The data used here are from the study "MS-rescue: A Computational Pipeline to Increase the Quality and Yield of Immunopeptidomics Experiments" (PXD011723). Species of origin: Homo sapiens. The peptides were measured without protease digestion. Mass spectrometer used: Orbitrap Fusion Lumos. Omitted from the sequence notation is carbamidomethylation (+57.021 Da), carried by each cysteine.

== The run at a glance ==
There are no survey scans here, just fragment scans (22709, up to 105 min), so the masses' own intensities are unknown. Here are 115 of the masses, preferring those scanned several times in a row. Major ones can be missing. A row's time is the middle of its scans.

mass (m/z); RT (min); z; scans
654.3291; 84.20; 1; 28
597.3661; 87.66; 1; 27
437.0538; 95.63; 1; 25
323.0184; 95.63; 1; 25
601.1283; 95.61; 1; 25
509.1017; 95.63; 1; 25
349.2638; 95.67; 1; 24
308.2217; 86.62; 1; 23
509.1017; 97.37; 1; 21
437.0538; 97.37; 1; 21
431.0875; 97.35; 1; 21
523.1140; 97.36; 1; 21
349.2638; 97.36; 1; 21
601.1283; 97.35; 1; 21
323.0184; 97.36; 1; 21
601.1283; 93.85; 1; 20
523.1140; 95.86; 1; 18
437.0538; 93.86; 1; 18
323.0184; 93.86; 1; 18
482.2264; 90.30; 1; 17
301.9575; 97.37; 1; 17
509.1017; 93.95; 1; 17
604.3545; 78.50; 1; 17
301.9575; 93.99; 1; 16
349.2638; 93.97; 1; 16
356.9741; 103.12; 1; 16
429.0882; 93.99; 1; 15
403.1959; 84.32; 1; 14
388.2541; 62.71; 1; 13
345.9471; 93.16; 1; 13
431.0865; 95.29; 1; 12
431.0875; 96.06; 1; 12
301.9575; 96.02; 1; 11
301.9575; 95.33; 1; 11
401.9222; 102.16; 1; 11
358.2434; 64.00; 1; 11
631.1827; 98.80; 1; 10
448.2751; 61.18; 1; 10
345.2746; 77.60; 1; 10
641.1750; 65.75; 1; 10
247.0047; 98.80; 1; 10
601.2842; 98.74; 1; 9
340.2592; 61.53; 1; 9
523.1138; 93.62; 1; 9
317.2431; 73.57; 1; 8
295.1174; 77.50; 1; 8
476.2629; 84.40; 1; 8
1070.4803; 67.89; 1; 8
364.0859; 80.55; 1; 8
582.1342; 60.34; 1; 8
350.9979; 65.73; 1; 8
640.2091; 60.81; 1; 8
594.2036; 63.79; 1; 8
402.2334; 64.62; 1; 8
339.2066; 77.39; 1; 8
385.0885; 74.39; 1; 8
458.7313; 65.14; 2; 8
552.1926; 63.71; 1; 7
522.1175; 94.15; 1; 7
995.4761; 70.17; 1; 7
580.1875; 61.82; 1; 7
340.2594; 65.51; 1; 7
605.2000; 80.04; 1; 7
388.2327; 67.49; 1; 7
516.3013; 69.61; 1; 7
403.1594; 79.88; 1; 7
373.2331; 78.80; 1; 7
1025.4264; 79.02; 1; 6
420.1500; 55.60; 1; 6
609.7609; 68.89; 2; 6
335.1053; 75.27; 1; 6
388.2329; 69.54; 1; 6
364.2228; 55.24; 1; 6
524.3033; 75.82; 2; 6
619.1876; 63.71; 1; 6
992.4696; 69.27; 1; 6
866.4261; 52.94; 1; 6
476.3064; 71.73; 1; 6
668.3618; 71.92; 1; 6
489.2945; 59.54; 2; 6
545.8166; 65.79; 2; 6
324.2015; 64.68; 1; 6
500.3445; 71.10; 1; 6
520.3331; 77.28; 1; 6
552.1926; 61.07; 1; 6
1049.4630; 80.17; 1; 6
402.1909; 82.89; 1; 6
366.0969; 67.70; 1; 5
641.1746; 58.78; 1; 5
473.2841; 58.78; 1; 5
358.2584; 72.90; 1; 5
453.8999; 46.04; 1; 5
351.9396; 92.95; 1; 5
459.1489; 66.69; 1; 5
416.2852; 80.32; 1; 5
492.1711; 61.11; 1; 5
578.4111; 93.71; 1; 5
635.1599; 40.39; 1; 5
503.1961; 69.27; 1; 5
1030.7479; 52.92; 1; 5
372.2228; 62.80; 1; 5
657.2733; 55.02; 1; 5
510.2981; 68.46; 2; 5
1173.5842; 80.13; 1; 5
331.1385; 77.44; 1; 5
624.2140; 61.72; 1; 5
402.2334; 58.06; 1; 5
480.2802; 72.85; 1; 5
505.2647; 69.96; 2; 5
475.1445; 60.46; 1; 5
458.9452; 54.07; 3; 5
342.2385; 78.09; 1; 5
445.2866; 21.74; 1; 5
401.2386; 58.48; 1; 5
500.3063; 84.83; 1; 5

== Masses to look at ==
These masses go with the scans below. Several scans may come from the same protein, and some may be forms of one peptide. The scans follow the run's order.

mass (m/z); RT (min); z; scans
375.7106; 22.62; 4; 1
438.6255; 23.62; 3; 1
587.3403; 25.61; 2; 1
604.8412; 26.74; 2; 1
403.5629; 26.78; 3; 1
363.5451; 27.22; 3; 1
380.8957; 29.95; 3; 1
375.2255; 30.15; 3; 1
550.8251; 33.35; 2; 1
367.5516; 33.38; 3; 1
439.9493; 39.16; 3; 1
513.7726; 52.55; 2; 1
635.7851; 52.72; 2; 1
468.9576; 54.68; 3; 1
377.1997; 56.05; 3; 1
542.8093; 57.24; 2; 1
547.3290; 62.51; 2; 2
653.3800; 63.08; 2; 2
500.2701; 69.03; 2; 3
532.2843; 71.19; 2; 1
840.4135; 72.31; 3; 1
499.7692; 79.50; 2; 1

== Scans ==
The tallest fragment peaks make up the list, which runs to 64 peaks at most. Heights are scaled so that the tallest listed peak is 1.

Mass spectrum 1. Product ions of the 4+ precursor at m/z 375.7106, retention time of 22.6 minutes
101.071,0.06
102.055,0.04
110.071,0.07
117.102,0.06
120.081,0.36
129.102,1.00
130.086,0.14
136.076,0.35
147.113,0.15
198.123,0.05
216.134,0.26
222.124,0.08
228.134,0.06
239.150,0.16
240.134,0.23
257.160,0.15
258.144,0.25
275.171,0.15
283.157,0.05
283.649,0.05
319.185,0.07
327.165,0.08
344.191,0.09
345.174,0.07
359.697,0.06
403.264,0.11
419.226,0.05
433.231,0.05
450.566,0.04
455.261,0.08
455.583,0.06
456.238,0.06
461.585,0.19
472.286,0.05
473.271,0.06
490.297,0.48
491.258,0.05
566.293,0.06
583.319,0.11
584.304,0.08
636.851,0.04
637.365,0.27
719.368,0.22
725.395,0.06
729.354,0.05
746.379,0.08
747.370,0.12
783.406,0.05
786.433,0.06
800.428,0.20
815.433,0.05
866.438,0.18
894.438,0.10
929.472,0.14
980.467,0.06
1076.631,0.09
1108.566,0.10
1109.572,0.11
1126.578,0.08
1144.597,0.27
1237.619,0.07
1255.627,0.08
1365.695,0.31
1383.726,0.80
Likeliest peptide: VQKSKEYFSKQK
Est. probability: 0.99
Source protein: Peroxiredoxin-1 (PRDX1, Q06830)
Marked peaks:
* 101.071 = imm Q
* 102.055 = imm E
* 120.081 = imm F
* 129.102 = y1-H2O
* 130.086 = y1-NH3
* 136.076 = imm Y
* 147.113 = y1
* 198.123 = internal-KS-H2O
* 216.134 = internal-KS
* 228.134 = b2
* 257.160 = y2-H2O
* 258.144 = y2-NH3
* 275.171 = y2
* 319.185 = y5++
* 327.165 = internal-SKE-H2O
* 344.191 = internal-QKS
* 345.174 = internal-SKE
* 403.264 = y3
* 456.238 = y7-H2O++
* 472.286 = y4-H2O
* 473.271 = y4-NH3
* 490.297 = y4
* 491.258 = internal-FSKQ
* 636.851 = y10++
* 637.365 = y5
* 783.406 = y6-NH3
* 800.428 = y6
* 929.472 = y7
* 1126.578 = y9-H2O
* 1144.597 = y9
* 1383.726 = y11-NH3

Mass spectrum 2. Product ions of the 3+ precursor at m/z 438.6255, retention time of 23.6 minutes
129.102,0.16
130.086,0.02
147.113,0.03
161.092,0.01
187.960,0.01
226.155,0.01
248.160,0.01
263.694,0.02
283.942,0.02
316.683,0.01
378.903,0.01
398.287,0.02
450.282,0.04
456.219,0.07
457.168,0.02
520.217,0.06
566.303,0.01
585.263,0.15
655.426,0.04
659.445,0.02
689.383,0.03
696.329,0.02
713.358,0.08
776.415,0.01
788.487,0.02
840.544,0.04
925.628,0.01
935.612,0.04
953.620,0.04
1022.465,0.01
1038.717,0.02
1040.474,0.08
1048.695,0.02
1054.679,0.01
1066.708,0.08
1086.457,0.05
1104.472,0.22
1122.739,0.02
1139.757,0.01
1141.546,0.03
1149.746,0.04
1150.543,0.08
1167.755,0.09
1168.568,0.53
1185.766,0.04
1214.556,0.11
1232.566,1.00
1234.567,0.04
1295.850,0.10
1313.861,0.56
Likeliest peptide: RLKKEGKLLTK
Est. probability: 0.90
Source protein: Eukaryotic translation initiation factor 5B (EIF5B, O60841)
Marked peaks:
* 129.102 = y1-H2O
* 130.086 = y1-NH3
* 147.113 = y1
* 248.160 = y2
* 263.694 = b4++
* 398.287 = b3
* 450.282 = y8-NH3++
* 655.426 = b5
* 659.445 = y6
* 788.487 = y7
* 840.544 = b7
* 925.628 = a8
* 935.612 = b8-H2O
* 953.620 = b8
* 1038.717 = a9
* 1048.695 = b9-H2O
* 1066.708 = b9
* 1139.757 = y10-H2O
* 1149.746 = b10-H2O
* 1167.755 = b10
* 1313.861 = precursor

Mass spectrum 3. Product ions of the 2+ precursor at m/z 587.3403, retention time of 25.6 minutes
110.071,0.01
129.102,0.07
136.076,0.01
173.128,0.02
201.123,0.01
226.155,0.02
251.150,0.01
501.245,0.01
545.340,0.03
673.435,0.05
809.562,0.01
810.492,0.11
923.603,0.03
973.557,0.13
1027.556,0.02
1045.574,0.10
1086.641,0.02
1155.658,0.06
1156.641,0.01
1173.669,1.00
Likeliest peptide: SLYHKLREK
Est. probability: 0.99
Source protein: Delta(24)-sterol reductase (DHCR24, Q15392)
Marked peaks:
* 110.071 = imm H
* 129.102 = y1-H2O
* 136.076 = imm Y
* 173.128 = a2
* 201.123 = b2
* 501.245 = b4
* 545.340 = y4
* 673.435 = y5
* 810.492 = y6
* 973.557 = y7
* 1086.641 = y8
* 1173.669 = precursor

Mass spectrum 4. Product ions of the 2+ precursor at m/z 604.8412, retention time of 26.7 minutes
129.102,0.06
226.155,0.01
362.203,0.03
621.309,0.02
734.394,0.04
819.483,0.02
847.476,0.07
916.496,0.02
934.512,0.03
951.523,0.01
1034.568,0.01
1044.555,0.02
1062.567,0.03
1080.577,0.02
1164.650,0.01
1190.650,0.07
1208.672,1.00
Likeliest peptide: RTPEHLISQK
Est. probability: 0.99
Source protein: Breast cancer type 2 susceptibility protein (BRCA2, P51587)
Marked peaks:
* 129.102 = y1-H2O
* 362.203 = y3
* 621.309 = b5
* 734.394 = b6
* 819.483 = a7
* 847.476 = b7
* 916.496 = b8-H2O
* 934.512 = b8
* 951.523 = y8
* 1034.568 = y9-H2O
* 1044.555 = b9-H2O
* 1062.567 = b9
* 1208.672 = precursor

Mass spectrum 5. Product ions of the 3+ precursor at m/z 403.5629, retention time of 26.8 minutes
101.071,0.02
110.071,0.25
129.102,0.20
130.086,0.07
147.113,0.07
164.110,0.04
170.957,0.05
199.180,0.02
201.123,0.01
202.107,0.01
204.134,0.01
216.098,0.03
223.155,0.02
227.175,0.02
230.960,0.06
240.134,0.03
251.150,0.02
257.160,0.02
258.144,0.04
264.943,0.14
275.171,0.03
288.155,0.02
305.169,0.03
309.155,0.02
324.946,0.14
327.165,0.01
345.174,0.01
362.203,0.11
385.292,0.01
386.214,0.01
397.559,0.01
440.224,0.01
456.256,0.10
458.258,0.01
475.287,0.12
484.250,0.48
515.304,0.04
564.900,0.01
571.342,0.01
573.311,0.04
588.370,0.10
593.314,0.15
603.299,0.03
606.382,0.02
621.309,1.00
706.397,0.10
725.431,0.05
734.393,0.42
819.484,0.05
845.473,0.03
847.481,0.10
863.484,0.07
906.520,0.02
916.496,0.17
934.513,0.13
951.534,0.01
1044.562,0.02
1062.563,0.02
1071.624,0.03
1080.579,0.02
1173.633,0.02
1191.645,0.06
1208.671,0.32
The same neutral mass as scan 4, in a different charge state and at about the same time. Shared peaks include that scan's b5, b6, b7, b8, b9 and y3.
Likeliest peptide: RTPEHLISQK
Est. probability: 0.99
Source protein: Breast cancer type 2 susceptibility protein (BRCA2, P51587)
Marked peaks:
* 101.071 = imm Q
* 110.071 = imm H
* 129.102 = y1-H2O
* 130.086 = y1-NH3
* 147.113 = y1
* 199.180 = internal-LI-CO
* 201.123 = internal-IS
* 216.098 = internal-SQ
* 223.155 = internal-HL-CO
* 227.175 = internal-LI
* 251.150 = internal-HL
* 257.160 = y2-H2O
* 258.144 = y2-NH3
* 275.171 = y2
* 345.174 = y3-NH3
* 362.203 = y3
* 397.559 = precursor-H2O+++
* 456.256 = a4
* 458.258 = y4-NH3
* 475.287 = y4
* 484.250 = b4
* 571.342 = y5-NH3
* 588.370 = y5
* 593.314 = a5
* 603.299 = b5-H2O
* 621.309 = b5
* 706.397 = a6
* 725.431 = y6
* 734.393 = b6
* 819.484 = a7
* 847.481 = b7
* 906.520 = a8
* 916.496 = b8-H2O
* 934.513 = b8
* 1044.562 = b9-H2O
* 1062.563 = b9
* 1208.671 = precursor

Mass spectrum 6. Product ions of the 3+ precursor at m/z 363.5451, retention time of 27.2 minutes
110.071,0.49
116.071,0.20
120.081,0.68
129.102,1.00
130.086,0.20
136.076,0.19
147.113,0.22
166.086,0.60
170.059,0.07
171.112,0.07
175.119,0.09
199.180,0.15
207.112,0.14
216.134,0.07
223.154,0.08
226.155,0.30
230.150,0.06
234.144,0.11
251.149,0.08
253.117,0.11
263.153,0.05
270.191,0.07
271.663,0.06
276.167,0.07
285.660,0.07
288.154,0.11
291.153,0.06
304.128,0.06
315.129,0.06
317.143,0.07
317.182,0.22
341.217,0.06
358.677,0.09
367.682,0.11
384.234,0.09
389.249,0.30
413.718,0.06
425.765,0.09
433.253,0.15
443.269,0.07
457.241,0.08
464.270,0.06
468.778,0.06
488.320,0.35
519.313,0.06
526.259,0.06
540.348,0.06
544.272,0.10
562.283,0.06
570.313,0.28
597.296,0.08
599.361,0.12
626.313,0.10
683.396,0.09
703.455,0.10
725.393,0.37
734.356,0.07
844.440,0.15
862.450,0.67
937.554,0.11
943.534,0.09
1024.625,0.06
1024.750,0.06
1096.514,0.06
Likeliest peptide: RIYHLATSK
Est. probability: 0.99
Source protein: Breast cancer type 2 susceptibility protein (BRCA2, P51587)
Marked peaks:
* 110.071 = imm H
* 129.102 = y1-H2O
* 130.086 = y1-NH3
* 136.076 = imm Y
* 147.113 = y1
* 216.134 = y2-H2O
* 234.144 = y2
* 270.191 = b2
* 285.660 = b4++
* 317.182 = y3-H2O
* 433.253 = b3
* 519.313 = y5
* 570.313 = b4
* 683.396 = b5

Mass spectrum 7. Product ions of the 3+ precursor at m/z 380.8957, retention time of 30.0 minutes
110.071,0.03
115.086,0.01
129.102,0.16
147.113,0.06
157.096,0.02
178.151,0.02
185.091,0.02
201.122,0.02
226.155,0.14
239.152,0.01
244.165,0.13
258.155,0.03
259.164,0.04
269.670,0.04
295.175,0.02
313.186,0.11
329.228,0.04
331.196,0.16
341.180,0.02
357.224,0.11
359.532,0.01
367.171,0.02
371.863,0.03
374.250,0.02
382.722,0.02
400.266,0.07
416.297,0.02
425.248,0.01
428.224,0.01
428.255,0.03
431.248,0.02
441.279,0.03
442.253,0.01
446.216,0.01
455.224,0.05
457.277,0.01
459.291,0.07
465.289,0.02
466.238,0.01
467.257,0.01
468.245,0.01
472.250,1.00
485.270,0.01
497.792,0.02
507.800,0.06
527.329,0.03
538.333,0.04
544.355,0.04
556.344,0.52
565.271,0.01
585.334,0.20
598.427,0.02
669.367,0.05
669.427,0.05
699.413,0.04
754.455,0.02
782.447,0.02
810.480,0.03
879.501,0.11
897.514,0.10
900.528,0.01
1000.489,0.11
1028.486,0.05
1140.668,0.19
Likeliest peptide: RTVDLPKSPK
Est. probability: 0.99
Source protein: Protein THEMIS (THEMIS, Q8N1K5)
Marked peaks:
* 129.102 = y1-H2O
* 147.113 = y1
* 157.096 = y3-H2O++
* 185.091 = internal-SP
* 201.122 = internal-TV
* 226.155 = y2-H2O
* 244.165 = y2
* 258.155 = b2
* 269.670 = y5-H2O++
* 313.186 = y3-H2O
* 329.228 = a3
* 331.196 = y3
* 357.224 = b3
* 441.279 = y4-H2O
* 455.224 = b4-NH3
* 459.291 = y4
* 472.250 = b4
* 497.792 = b9++
* 538.333 = y5-H2O
* 556.344 = y5
* 585.334 = b5
* 669.427 = y6
* 810.480 = b7
* 879.501 = b8-H2O
* 897.514 = b8
* 1140.668 = precursor

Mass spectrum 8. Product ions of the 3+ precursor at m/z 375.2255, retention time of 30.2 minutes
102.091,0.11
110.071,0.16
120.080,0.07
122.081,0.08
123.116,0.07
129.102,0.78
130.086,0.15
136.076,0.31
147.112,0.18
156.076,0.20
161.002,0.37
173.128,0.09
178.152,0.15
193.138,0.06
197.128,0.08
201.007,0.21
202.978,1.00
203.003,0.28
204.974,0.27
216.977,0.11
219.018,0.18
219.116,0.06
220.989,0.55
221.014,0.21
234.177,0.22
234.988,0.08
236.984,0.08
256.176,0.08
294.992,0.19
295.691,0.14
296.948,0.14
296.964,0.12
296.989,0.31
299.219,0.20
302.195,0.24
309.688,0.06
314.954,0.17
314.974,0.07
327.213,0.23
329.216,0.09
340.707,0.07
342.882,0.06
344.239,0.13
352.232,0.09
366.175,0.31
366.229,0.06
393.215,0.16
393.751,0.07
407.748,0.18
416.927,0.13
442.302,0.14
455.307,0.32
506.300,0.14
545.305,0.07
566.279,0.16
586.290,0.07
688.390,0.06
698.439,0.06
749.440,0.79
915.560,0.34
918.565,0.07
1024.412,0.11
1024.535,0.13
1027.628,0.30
Likeliest peptide: RVAKYLM[+15.9949]VK
Est. probability: 0.99
Source protein: Zinc finger ZZ-type and EF-hand domain-containing protein 1 (ZZEF1, O43149)
Marked peaks:
* 120.080 = b2-NH3++
* 129.102 = y1-H2O
* 130.086 = y1-NH3
* 136.076 = imm Y
* 147.112 = y1
* 256.176 = b2
* 299.219 = a3
* 309.688 = b5++
* 327.213 = b3
* 329.216 = y3-CH4SO
* 366.229 = b6++
* 393.215 = y3
* 442.302 = y4-CH4SO
* 455.307 = b4
* 506.300 = y4

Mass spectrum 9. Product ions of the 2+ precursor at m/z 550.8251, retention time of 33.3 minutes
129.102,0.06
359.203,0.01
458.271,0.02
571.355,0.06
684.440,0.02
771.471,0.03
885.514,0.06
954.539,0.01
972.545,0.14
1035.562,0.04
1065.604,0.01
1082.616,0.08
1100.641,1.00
Likeliest peptide: KSNSIIVSPR
Est. probability: 0.99
Source protein: DNA excision repair protein ERCC-1 (ERCC1, P07992)
Marked peaks:
* 359.203 = y3
* 458.271 = y4
* 571.355 = y5
* 684.440 = y6
* 771.471 = y7
* 885.514 = y8
* 954.539 = y9-H2O
* 972.545 = y9
* 1100.641 = precursor

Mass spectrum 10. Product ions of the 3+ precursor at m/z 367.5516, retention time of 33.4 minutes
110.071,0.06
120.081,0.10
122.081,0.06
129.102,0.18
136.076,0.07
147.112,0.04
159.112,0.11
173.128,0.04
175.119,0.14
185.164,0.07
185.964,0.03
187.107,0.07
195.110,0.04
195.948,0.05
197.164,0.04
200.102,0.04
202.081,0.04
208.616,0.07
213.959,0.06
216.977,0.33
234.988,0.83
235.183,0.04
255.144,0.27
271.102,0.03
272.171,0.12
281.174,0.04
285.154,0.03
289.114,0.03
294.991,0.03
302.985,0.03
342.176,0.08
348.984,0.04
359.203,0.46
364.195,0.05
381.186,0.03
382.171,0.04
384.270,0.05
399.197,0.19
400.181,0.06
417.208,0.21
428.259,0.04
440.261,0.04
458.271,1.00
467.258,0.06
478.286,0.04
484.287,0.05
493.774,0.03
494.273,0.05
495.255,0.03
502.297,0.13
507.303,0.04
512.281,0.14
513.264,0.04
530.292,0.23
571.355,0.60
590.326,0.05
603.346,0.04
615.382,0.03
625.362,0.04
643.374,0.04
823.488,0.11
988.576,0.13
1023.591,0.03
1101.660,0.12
The same neutral mass as scan 9, at another charge and at about the same time. Shared peaks include scan 9's y3, y4 and y5.
Likeliest peptide: KSNSIIVSPR
Est. probability: 0.99
Source protein: DNA excision repair protein ERCC-1 (ERCC1, P07992)
Marked peaks:
* 159.112 = internal-VS-CO
* 175.119 = y1
* 187.107 = internal-VS
* 200.102 = b4-H2O++
* 202.081 = internal-SN
* 255.144 = y2-NH3
* 271.102 = internal-SNS-H2O
* 272.171 = y2
* 289.114 = internal-SNS
* 342.176 = y3-NH3
* 359.203 = y3
* 399.197 = b4-H2O
* 400.181 = b4-NH3
* 417.208 = b4
* 440.261 = y4-H2O
* 458.271 = y4
* 502.297 = a5
* 512.281 = b5-H2O
* 513.264 = b5-NH3
* 530.292 = b5
* 571.355 = y5
* 615.382 = a6
* 625.362 = b6-H2O
* 643.374 = b6

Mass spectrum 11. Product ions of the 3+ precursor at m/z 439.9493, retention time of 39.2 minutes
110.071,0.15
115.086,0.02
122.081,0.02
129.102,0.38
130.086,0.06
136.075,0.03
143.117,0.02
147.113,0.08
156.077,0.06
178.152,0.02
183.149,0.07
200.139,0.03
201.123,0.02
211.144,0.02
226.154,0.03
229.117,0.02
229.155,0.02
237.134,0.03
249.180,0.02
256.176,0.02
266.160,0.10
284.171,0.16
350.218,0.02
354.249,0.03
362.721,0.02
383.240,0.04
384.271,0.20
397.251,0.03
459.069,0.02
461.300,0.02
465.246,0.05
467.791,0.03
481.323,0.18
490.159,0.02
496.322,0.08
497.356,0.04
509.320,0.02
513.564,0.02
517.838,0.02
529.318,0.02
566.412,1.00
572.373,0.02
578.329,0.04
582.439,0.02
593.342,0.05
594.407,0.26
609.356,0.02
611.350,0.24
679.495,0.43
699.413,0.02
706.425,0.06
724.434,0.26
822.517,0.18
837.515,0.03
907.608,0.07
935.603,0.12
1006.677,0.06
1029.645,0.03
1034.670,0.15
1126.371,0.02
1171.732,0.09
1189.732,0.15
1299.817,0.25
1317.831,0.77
Likeliest peptide: RVKPIIDLVHK
Est. probability: 0.99
Source protein: Nucleoporin NUP188 (NUP188, Q5SRE5)
Marked peaks:
* 110.071 = imm H
* 129.102 = y1-H2O
* 130.086 = y1-NH3
* 147.113 = y1
* 256.176 = b2
* 266.160 = y2-H2O
* 284.171 = y2
* 350.218 = internal-LVH
* 354.249 = b6++
* 362.721 = y6++
* 383.240 = y3
* 384.271 = b3
* 465.246 = internal-DLVH
* 467.791 = y8++
* 481.323 = b4
* 496.322 = y4
* 509.320 = b9-NH3++
* 517.838 = b9++
* 566.412 = a5
* 593.342 = y5-H2O
* 594.407 = b5
* 611.350 = y5
* 706.425 = y6-H2O
* 724.434 = y6
* 822.517 = b7
* 837.515 = y7
* 907.608 = a8
* 935.603 = b8
* 1006.677 = a9
* 1034.670 = b9
* 1171.732 = b10
* 1317.831 = precursor

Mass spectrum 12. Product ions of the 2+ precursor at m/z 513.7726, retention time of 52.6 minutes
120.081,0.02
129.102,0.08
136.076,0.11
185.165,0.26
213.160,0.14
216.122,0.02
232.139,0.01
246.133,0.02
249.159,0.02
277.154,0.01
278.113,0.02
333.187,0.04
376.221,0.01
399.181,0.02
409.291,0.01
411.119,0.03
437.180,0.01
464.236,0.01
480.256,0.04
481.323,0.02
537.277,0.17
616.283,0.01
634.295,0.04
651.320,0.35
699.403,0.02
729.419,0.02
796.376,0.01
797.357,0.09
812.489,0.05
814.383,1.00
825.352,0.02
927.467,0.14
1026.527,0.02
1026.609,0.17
Likeliest peptide: VLYNGFTGR
Est. probability: 0.99
Source protein: DNA-directed RNA polymerase II subunit RPB2 (POLR2B, P30876)
Marked peaks:
* 120.081 = imm F
* 136.076 = imm Y
* 185.165 = a2
* 213.160 = b2
* 232.139 = y2
* 249.159 = internal-LY-CO
* 277.154 = internal-LY
* 278.113 = internal-YN
* 333.187 = y3
* 376.221 = b3
* 399.181 = y7-NH3++
* 464.236 = y8++
* 480.256 = y4
* 537.277 = y5
* 634.295 = y6-NH3
* 651.320 = y6
* 796.376 = y7-H2O
* 797.357 = y7-NH3
* 814.383 = y7
* 927.467 = y8

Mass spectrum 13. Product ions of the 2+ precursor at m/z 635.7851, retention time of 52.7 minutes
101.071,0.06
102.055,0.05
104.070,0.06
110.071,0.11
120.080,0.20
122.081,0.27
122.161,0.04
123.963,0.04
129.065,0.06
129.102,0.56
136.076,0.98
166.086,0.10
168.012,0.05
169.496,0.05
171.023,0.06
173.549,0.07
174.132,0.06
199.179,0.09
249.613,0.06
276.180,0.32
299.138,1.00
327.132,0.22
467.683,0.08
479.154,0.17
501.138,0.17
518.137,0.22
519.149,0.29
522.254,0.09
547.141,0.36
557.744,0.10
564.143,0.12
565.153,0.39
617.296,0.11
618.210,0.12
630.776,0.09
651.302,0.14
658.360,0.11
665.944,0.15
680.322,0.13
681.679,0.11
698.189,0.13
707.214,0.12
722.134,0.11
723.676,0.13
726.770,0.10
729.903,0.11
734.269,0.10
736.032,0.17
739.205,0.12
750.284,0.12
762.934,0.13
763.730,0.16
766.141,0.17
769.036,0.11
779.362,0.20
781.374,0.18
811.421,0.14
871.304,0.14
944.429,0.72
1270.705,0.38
Likeliest peptide: YYYTKEEQF
Est. probability: 0.95
Source protein: COP9 signalosome complex subunit 6 (COPS6, Q7L5N1)
Marked peaks:
* 101.071 = imm Q
* 102.055 = imm E
* 120.080 = imm F
* 136.076 = imm Y
* 166.086 = y1
* 299.138 = a2
* 327.132 = b2
* 522.254 = internal-YTKE
* 680.322 = y5
* 781.374 = y6
* 944.429 = y7

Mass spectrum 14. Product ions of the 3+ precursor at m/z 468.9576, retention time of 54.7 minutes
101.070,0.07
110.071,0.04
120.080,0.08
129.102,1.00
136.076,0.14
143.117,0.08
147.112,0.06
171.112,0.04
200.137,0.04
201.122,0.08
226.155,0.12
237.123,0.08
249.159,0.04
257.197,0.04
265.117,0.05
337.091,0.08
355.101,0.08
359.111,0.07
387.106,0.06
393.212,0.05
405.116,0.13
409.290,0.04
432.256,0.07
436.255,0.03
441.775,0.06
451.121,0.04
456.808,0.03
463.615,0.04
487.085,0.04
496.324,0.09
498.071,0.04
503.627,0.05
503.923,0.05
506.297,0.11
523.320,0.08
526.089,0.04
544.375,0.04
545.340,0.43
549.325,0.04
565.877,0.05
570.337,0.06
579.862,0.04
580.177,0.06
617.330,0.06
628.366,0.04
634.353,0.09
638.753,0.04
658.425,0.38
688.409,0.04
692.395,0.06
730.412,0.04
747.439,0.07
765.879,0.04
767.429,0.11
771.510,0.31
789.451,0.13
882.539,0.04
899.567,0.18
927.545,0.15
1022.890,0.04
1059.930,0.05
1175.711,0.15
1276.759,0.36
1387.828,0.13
Likeliest peptide: KTYIQLLIREK
Est. probability: 0.99
Source protein: Nuclear pore complex protein Nup107 (NUP107, P57740)
Marked peaks:
* 101.070 = imm Q
* 129.102 = y1-H2O
* 136.076 = imm Y
* 147.112 = y1
* 393.212 = b3
* 432.256 = y3
* 441.775 = y7-NH3++
* 506.297 = b4
* 545.340 = y4
* 617.330 = b5-NH3
* 634.353 = b5
* 658.425 = y5
* 730.412 = b6-NH3
* 747.439 = b6
* 771.510 = y6
* 882.539 = y7-NH3
* 899.567 = y7
* 1175.711 = y9
* 1276.759 = y10

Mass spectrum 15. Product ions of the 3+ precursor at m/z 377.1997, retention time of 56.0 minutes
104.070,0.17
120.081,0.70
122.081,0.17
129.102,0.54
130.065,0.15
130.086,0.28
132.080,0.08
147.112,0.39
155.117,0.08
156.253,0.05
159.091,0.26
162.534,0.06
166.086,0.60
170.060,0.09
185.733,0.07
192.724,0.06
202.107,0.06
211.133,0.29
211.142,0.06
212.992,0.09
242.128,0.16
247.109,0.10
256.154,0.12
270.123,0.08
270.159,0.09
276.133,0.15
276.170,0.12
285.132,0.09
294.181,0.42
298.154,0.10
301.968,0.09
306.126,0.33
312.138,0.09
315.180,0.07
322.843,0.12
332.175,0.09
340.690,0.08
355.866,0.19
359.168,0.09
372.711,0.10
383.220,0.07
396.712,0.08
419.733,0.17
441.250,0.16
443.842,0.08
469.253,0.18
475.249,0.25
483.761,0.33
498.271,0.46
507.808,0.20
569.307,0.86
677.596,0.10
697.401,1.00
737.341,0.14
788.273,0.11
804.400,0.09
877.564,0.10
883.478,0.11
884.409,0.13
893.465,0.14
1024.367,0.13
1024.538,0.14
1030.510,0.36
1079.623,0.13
Likeliest peptide: VM[+15.9949]WKAGFFK
Est. probability: 0.99
Source protein: Integrin alpha-4 (ITGA4, P13612)
Marked peaks:
* 120.081 = imm F
* 129.102 = y1-H2O
* 130.086 = y1-NH3
* 147.112 = y1
* 159.091 = imm W
* 247.109 = b2
* 276.133 = internal-AGF
* 276.170 = y2-H2O
* 294.181 = y2
* 315.180 = internal-WK
* 340.690 = y6-NH3++
* 355.866 = precursor-CH4SO+++
* 441.250 = y3
* 498.271 = y4
* 569.307 = y5
* 697.401 = y6
* 883.478 = y7
* 1030.510 = y8

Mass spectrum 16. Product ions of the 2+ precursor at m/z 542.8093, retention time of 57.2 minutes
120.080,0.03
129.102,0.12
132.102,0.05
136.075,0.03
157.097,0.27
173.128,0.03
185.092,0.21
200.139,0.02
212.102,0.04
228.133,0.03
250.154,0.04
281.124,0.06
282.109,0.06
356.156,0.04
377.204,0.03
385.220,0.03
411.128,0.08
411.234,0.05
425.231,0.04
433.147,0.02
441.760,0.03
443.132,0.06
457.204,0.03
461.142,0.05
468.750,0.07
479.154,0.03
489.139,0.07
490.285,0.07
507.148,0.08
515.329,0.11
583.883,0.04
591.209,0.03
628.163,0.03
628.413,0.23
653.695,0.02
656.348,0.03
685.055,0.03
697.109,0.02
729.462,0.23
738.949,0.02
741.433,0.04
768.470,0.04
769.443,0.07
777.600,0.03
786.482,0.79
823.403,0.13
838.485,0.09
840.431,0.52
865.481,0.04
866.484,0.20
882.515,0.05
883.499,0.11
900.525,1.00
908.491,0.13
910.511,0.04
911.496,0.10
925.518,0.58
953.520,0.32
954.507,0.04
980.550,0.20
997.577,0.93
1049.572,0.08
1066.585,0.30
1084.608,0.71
Likeliest peptide: SPNGTIRNIL
Est. probability: 0.99
Source protein: Isocitrate dehydrogenase [NADP], mitochondrial (IDH2, P48735) (or a close relative)
Marked peaks:
* 132.102 = y1
* 157.097 = a2
* 185.092 = b2
* 200.139 = internal-NI-CO
* 212.102 = internal-PN
* 228.133 = internal-NI
* 281.124 = b3-H2O
* 282.109 = b3-NH3
* 356.156 = b4
* 441.760 = y8-H2O++
* 457.204 = b5
* 468.750 = b9-NH3++
* 490.285 = y9-H2O++
* 515.329 = y4
* 628.413 = y5
* 729.462 = y6
* 768.470 = y7-H2O
* 786.482 = y7
* 823.403 = b8-NH3
* 840.431 = b8
* 882.515 = y8-H2O
* 883.499 = y8-NH3
* 900.525 = y8
* 925.518 = a9
* 953.520 = b9
* 980.550 = y9-NH3
* 997.577 = y9
* 1084.608 = precursor

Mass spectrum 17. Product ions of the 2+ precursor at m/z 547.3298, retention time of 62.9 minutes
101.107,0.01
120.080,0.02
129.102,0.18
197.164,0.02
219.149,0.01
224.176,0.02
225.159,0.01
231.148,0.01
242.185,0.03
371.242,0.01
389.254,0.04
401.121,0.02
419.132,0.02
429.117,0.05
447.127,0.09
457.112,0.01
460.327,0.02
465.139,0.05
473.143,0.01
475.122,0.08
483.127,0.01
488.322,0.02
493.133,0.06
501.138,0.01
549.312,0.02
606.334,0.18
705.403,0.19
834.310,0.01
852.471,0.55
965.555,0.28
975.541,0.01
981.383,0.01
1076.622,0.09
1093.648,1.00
Likeliest peptide: KLFVGFLNR
Est. probability: 0.99
Source protein: Sphingomyelin phosphodiesterase 4 (SMPD4, Q9NXE4)
Marked peaks:
* 101.107 = a1
* 120.080 = imm F
* 224.176 = b2-H2O
* 225.159 = b2-NH3
* 242.185 = b2
* 371.242 = b3-H2O
* 389.254 = b3
* 460.327 = a4
* 488.322 = b4
* 549.312 = y4
* 606.334 = y5
* 705.403 = y6
* 852.471 = y7
* 965.555 = y8
* 1093.648 = precursor

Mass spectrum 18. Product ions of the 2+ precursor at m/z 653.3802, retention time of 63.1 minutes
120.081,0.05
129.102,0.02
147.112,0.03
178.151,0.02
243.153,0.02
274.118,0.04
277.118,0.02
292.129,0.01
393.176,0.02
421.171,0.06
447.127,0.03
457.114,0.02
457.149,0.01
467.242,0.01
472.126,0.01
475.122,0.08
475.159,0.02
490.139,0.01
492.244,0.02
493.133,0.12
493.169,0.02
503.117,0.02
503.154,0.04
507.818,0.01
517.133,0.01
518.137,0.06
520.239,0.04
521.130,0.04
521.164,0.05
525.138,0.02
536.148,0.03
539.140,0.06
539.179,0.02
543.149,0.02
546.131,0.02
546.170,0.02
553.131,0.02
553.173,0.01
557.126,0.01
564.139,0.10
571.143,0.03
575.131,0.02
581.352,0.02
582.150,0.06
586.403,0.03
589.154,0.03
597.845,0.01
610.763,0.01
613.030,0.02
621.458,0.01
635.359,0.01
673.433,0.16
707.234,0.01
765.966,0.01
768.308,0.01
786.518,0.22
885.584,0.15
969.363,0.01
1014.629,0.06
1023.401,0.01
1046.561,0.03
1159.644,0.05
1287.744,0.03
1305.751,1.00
Likeliest peptide: GSFEVISGRLLK
Est. probability: 0.99
Source protein: Probable gluconokinase (IDNK, Q5T6J7)
Marked peaks:
* 120.081 = imm F
* 129.102 = y1-H2O
* 147.112 = y1
* 274.118 = b3-H2O
* 292.129 = b3
* 393.176 = a4
* 421.171 = b4
* 467.242 = b9++
* 492.244 = a5
* 507.818 = y9++
* 520.239 = b5
* 581.352 = y10++
* 586.403 = y5
* 673.433 = y6
* 786.518 = y7
* 885.584 = y8
* 1014.629 = y9
* 1046.561 = b10
* 1159.644 = b11
* 1305.751 = precursor

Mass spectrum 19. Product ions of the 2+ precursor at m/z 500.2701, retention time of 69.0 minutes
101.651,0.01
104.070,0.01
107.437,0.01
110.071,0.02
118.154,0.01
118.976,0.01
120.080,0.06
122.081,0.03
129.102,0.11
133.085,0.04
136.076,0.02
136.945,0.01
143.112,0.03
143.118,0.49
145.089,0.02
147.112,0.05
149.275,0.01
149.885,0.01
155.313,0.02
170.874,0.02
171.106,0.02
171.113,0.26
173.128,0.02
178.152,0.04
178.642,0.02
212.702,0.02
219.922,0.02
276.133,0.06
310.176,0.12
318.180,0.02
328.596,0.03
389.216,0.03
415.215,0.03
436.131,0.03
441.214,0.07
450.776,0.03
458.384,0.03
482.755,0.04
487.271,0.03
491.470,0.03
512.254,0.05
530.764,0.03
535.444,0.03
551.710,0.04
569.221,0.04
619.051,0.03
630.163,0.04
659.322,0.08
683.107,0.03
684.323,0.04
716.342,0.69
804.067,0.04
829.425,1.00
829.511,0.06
Likeliest peptide: AVLGFAMYK
Est. probability: 0.99
Source protein: Mitochondrial Rho GTPase 1 (RHOT1, Q8IXI2)
Marked peaks:
* 120.080 = imm F
* 129.102 = y1-H2O
* 136.076 = imm Y
* 143.118 = a2
* 147.112 = y1
* 171.113 = b2
* 276.133 = internal-GFA
* 310.176 = y2
* 318.180 = internal-LGF
* 389.216 = internal-LGFA
* 415.215 = y7++
* 441.214 = y3
* 512.254 = y4
* 659.322 = y5
* 716.342 = y6
* 829.425 = y7

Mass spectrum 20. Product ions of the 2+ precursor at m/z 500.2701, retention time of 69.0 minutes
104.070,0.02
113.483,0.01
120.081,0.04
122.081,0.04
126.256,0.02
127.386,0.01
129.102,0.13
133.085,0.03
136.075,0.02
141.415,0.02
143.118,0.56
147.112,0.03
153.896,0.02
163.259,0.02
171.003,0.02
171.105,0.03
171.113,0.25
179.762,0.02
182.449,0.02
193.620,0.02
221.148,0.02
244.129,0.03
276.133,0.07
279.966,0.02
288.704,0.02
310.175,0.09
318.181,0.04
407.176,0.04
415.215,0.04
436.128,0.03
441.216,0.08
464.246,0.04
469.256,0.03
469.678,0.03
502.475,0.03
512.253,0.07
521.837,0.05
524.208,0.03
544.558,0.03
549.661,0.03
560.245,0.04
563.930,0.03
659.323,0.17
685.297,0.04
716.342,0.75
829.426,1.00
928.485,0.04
The same precursor as scan 19 and at about the same time. Shared peaks include scan 19's y1, y2, y3, y4, y5, y6, y7 and y7++.
Likeliest peptide: AVLGFAMYK
Est. probability: 0.99
Source protein: Mitochondrial Rho GTPase 1 (RHOT1, Q8IXI2)
Marked peaks:
* 120.081 = imm F
* 129.102 = y1-H2O
* 136.075 = imm Y
* 143.118 = a2
* 147.112 = y1
* 171.113 = b2
* 276.133 = internal-GFA
* 310.175 = y2
* 318.181 = internal-LGF
* 407.176 = internal-GFAM
* 415.215 = y7++
* 441.216 = y3
* 512.253 = y4
* 659.323 = y5
* 716.342 = y6
* 829.426 = y7
* 928.485 = y8

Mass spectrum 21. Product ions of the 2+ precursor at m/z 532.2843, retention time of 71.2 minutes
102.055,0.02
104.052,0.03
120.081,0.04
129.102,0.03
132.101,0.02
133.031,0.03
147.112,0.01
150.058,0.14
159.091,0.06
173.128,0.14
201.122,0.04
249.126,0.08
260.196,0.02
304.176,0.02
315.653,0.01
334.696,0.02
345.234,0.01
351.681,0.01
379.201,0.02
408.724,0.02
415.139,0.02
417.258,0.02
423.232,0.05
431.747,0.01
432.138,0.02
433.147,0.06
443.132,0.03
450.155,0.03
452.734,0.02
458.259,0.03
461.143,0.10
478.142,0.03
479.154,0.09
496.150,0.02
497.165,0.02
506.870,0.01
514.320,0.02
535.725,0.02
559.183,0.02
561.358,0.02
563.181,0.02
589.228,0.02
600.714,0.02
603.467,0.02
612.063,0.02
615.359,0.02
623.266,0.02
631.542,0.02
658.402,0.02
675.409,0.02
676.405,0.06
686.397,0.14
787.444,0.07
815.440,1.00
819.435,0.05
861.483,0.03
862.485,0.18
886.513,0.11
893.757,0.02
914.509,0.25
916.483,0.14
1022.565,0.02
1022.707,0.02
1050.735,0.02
Likeliest peptide: FRLPTAEVM
Est. probability: 0.99
Source protein: PDZ domain-containing protein GIPC1 (GIPC1, O14908)
Marked peaks:
* 102.055 = imm E
* 104.052 = imm M
* 120.081 = imm F
* 150.058 = y1
* 249.126 = y2
* 304.176 = b2
* 334.696 = b6-H2O++
* 417.258 = b3
* 615.359 = b5
* 658.402 = a6
* 686.397 = b6
* 787.444 = a7
* 815.440 = b7
* 886.513 = a8
* 914.509 = b8
* 916.483 = y8

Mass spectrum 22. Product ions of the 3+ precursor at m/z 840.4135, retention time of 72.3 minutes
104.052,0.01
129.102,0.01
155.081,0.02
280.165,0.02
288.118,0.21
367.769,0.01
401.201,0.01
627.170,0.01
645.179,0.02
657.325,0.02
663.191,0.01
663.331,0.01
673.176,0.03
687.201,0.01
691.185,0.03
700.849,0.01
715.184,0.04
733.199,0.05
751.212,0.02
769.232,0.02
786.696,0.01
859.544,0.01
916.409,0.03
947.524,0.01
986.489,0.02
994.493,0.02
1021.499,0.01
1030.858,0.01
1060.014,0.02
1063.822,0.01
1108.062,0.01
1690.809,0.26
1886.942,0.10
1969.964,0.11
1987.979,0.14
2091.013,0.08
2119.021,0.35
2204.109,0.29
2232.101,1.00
Likeliest peptide: AASRSQAEDVRVEGSFPVTMLPGD
Est. probability: 0.90
Source protein: Isocitrate dehydrogenase [NAD] subunit beta, mitochondrial (IDH3B, O43837)
Marked peaks:
* 104.052 = imm M
* 155.081 = internal-PG
* 288.118 = y3
* 401.201 = y4
* 916.409 = b9
* 994.493 = b19++
* 1060.014 = b20++
* 1690.809 = b16
* 1886.942 = b18
* 1969.964 = b19-H2O
* 1987.979 = b19
* 2091.013 = a20
* 2119.021 = b20
* 2204.109 = a21
* 2232.101 = b21

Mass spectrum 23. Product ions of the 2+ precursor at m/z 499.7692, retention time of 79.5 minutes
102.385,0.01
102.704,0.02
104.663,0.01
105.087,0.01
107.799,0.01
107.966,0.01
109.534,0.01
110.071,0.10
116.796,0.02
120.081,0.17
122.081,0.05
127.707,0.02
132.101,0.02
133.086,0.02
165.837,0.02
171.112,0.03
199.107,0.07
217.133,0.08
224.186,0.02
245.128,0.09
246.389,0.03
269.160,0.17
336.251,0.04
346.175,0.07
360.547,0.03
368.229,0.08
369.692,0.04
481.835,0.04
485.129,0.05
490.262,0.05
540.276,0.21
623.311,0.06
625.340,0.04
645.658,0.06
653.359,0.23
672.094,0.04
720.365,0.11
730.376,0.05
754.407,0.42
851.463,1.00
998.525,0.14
Likeliest peptide: FPTIGDVHL
Est. probability: 0.99
Source protein: Histone-arginine methyltransferase CARM1 (CARM1, Q86X55)
Marked peaks:
* 110.071 = imm H
* 120.081 = imm F
* 132.101 = y1
* 171.112 = internal-IG
* 199.107 = internal-PT
* 217.133 = a2
* 245.128 = b2
* 269.160 = y2
* 346.175 = b3
* 368.229 = y3
* 540.276 = y5
* 653.359 = y6
* 730.376 = b7
* 754.407 = y7
* 851.463 = y8
* 998.525 = precursor

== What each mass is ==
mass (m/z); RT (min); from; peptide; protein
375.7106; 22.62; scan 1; VQKSKEYFSKQK; PRDX1
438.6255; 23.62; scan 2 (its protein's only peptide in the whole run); RLKKEGKLLTK; EIF5B (rests on one peptide)
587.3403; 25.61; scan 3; SLYHKLREK; DHCR24
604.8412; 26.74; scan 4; RTPEHLISQK; BRCA2
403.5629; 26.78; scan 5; RTPEHLISQK; BRCA2
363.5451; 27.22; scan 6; RIYHLATSK; BRCA2
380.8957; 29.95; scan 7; RTVDLPKSPK; THEMIS
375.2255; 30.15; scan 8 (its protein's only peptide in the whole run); RVAKYLM[+15.9949]VK; ZZEF1 (rests on one peptide)
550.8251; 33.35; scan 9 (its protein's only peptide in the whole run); KSNSIIVSPR; ERCC1 (rests on one peptide)
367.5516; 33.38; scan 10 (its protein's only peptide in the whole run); KSNSIIVSPR; ERCC1 (rests on one peptide)
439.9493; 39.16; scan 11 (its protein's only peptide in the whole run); RVKPIIDLVHK; NUP188 (rests on one peptide)
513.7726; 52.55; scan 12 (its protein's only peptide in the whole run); VLYNGFTGR; POLR2B (rests on one peptide)
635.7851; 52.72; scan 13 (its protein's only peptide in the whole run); YYYTKEEQF; COPS6 (rests on one peptide)
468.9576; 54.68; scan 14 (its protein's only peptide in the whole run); KTYIQLLIREK; NUP107 (rests on one peptide)
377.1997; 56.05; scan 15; VM[+15.9949]WKAGFFK; ITGA4
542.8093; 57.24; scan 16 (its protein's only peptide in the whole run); SPNGTIRNIL; IDH2 (or a close relative) (rests on one peptide)
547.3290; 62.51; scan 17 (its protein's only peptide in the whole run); KLFVGFLNR; SMPD4 (rests on one peptide)
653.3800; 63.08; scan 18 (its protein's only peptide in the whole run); GSFEVISGRLLK; IDNK (rests on one peptide)
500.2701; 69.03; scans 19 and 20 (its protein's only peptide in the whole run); AVLGFAMYK; RHOT1 (rests on one peptide)
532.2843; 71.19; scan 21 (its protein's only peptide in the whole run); FRLPTAEVM; GIPC1 (rests on one peptide)
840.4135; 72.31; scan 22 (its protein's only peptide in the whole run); AASRSQAEDVRVEGSFPVTMLPGD; IDH3B (rests on one peptide)
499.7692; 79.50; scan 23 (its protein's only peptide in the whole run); FPTIGDVHL; CARM1 (rests on one peptide)

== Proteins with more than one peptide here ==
- Scans 4, 5 and 6: 2 peptides of Breast cancer type 2 susceptibility protein (BRCA2, P51587). These scans cover residues 2034-2043 and 3007-3015 of its 3418 residues.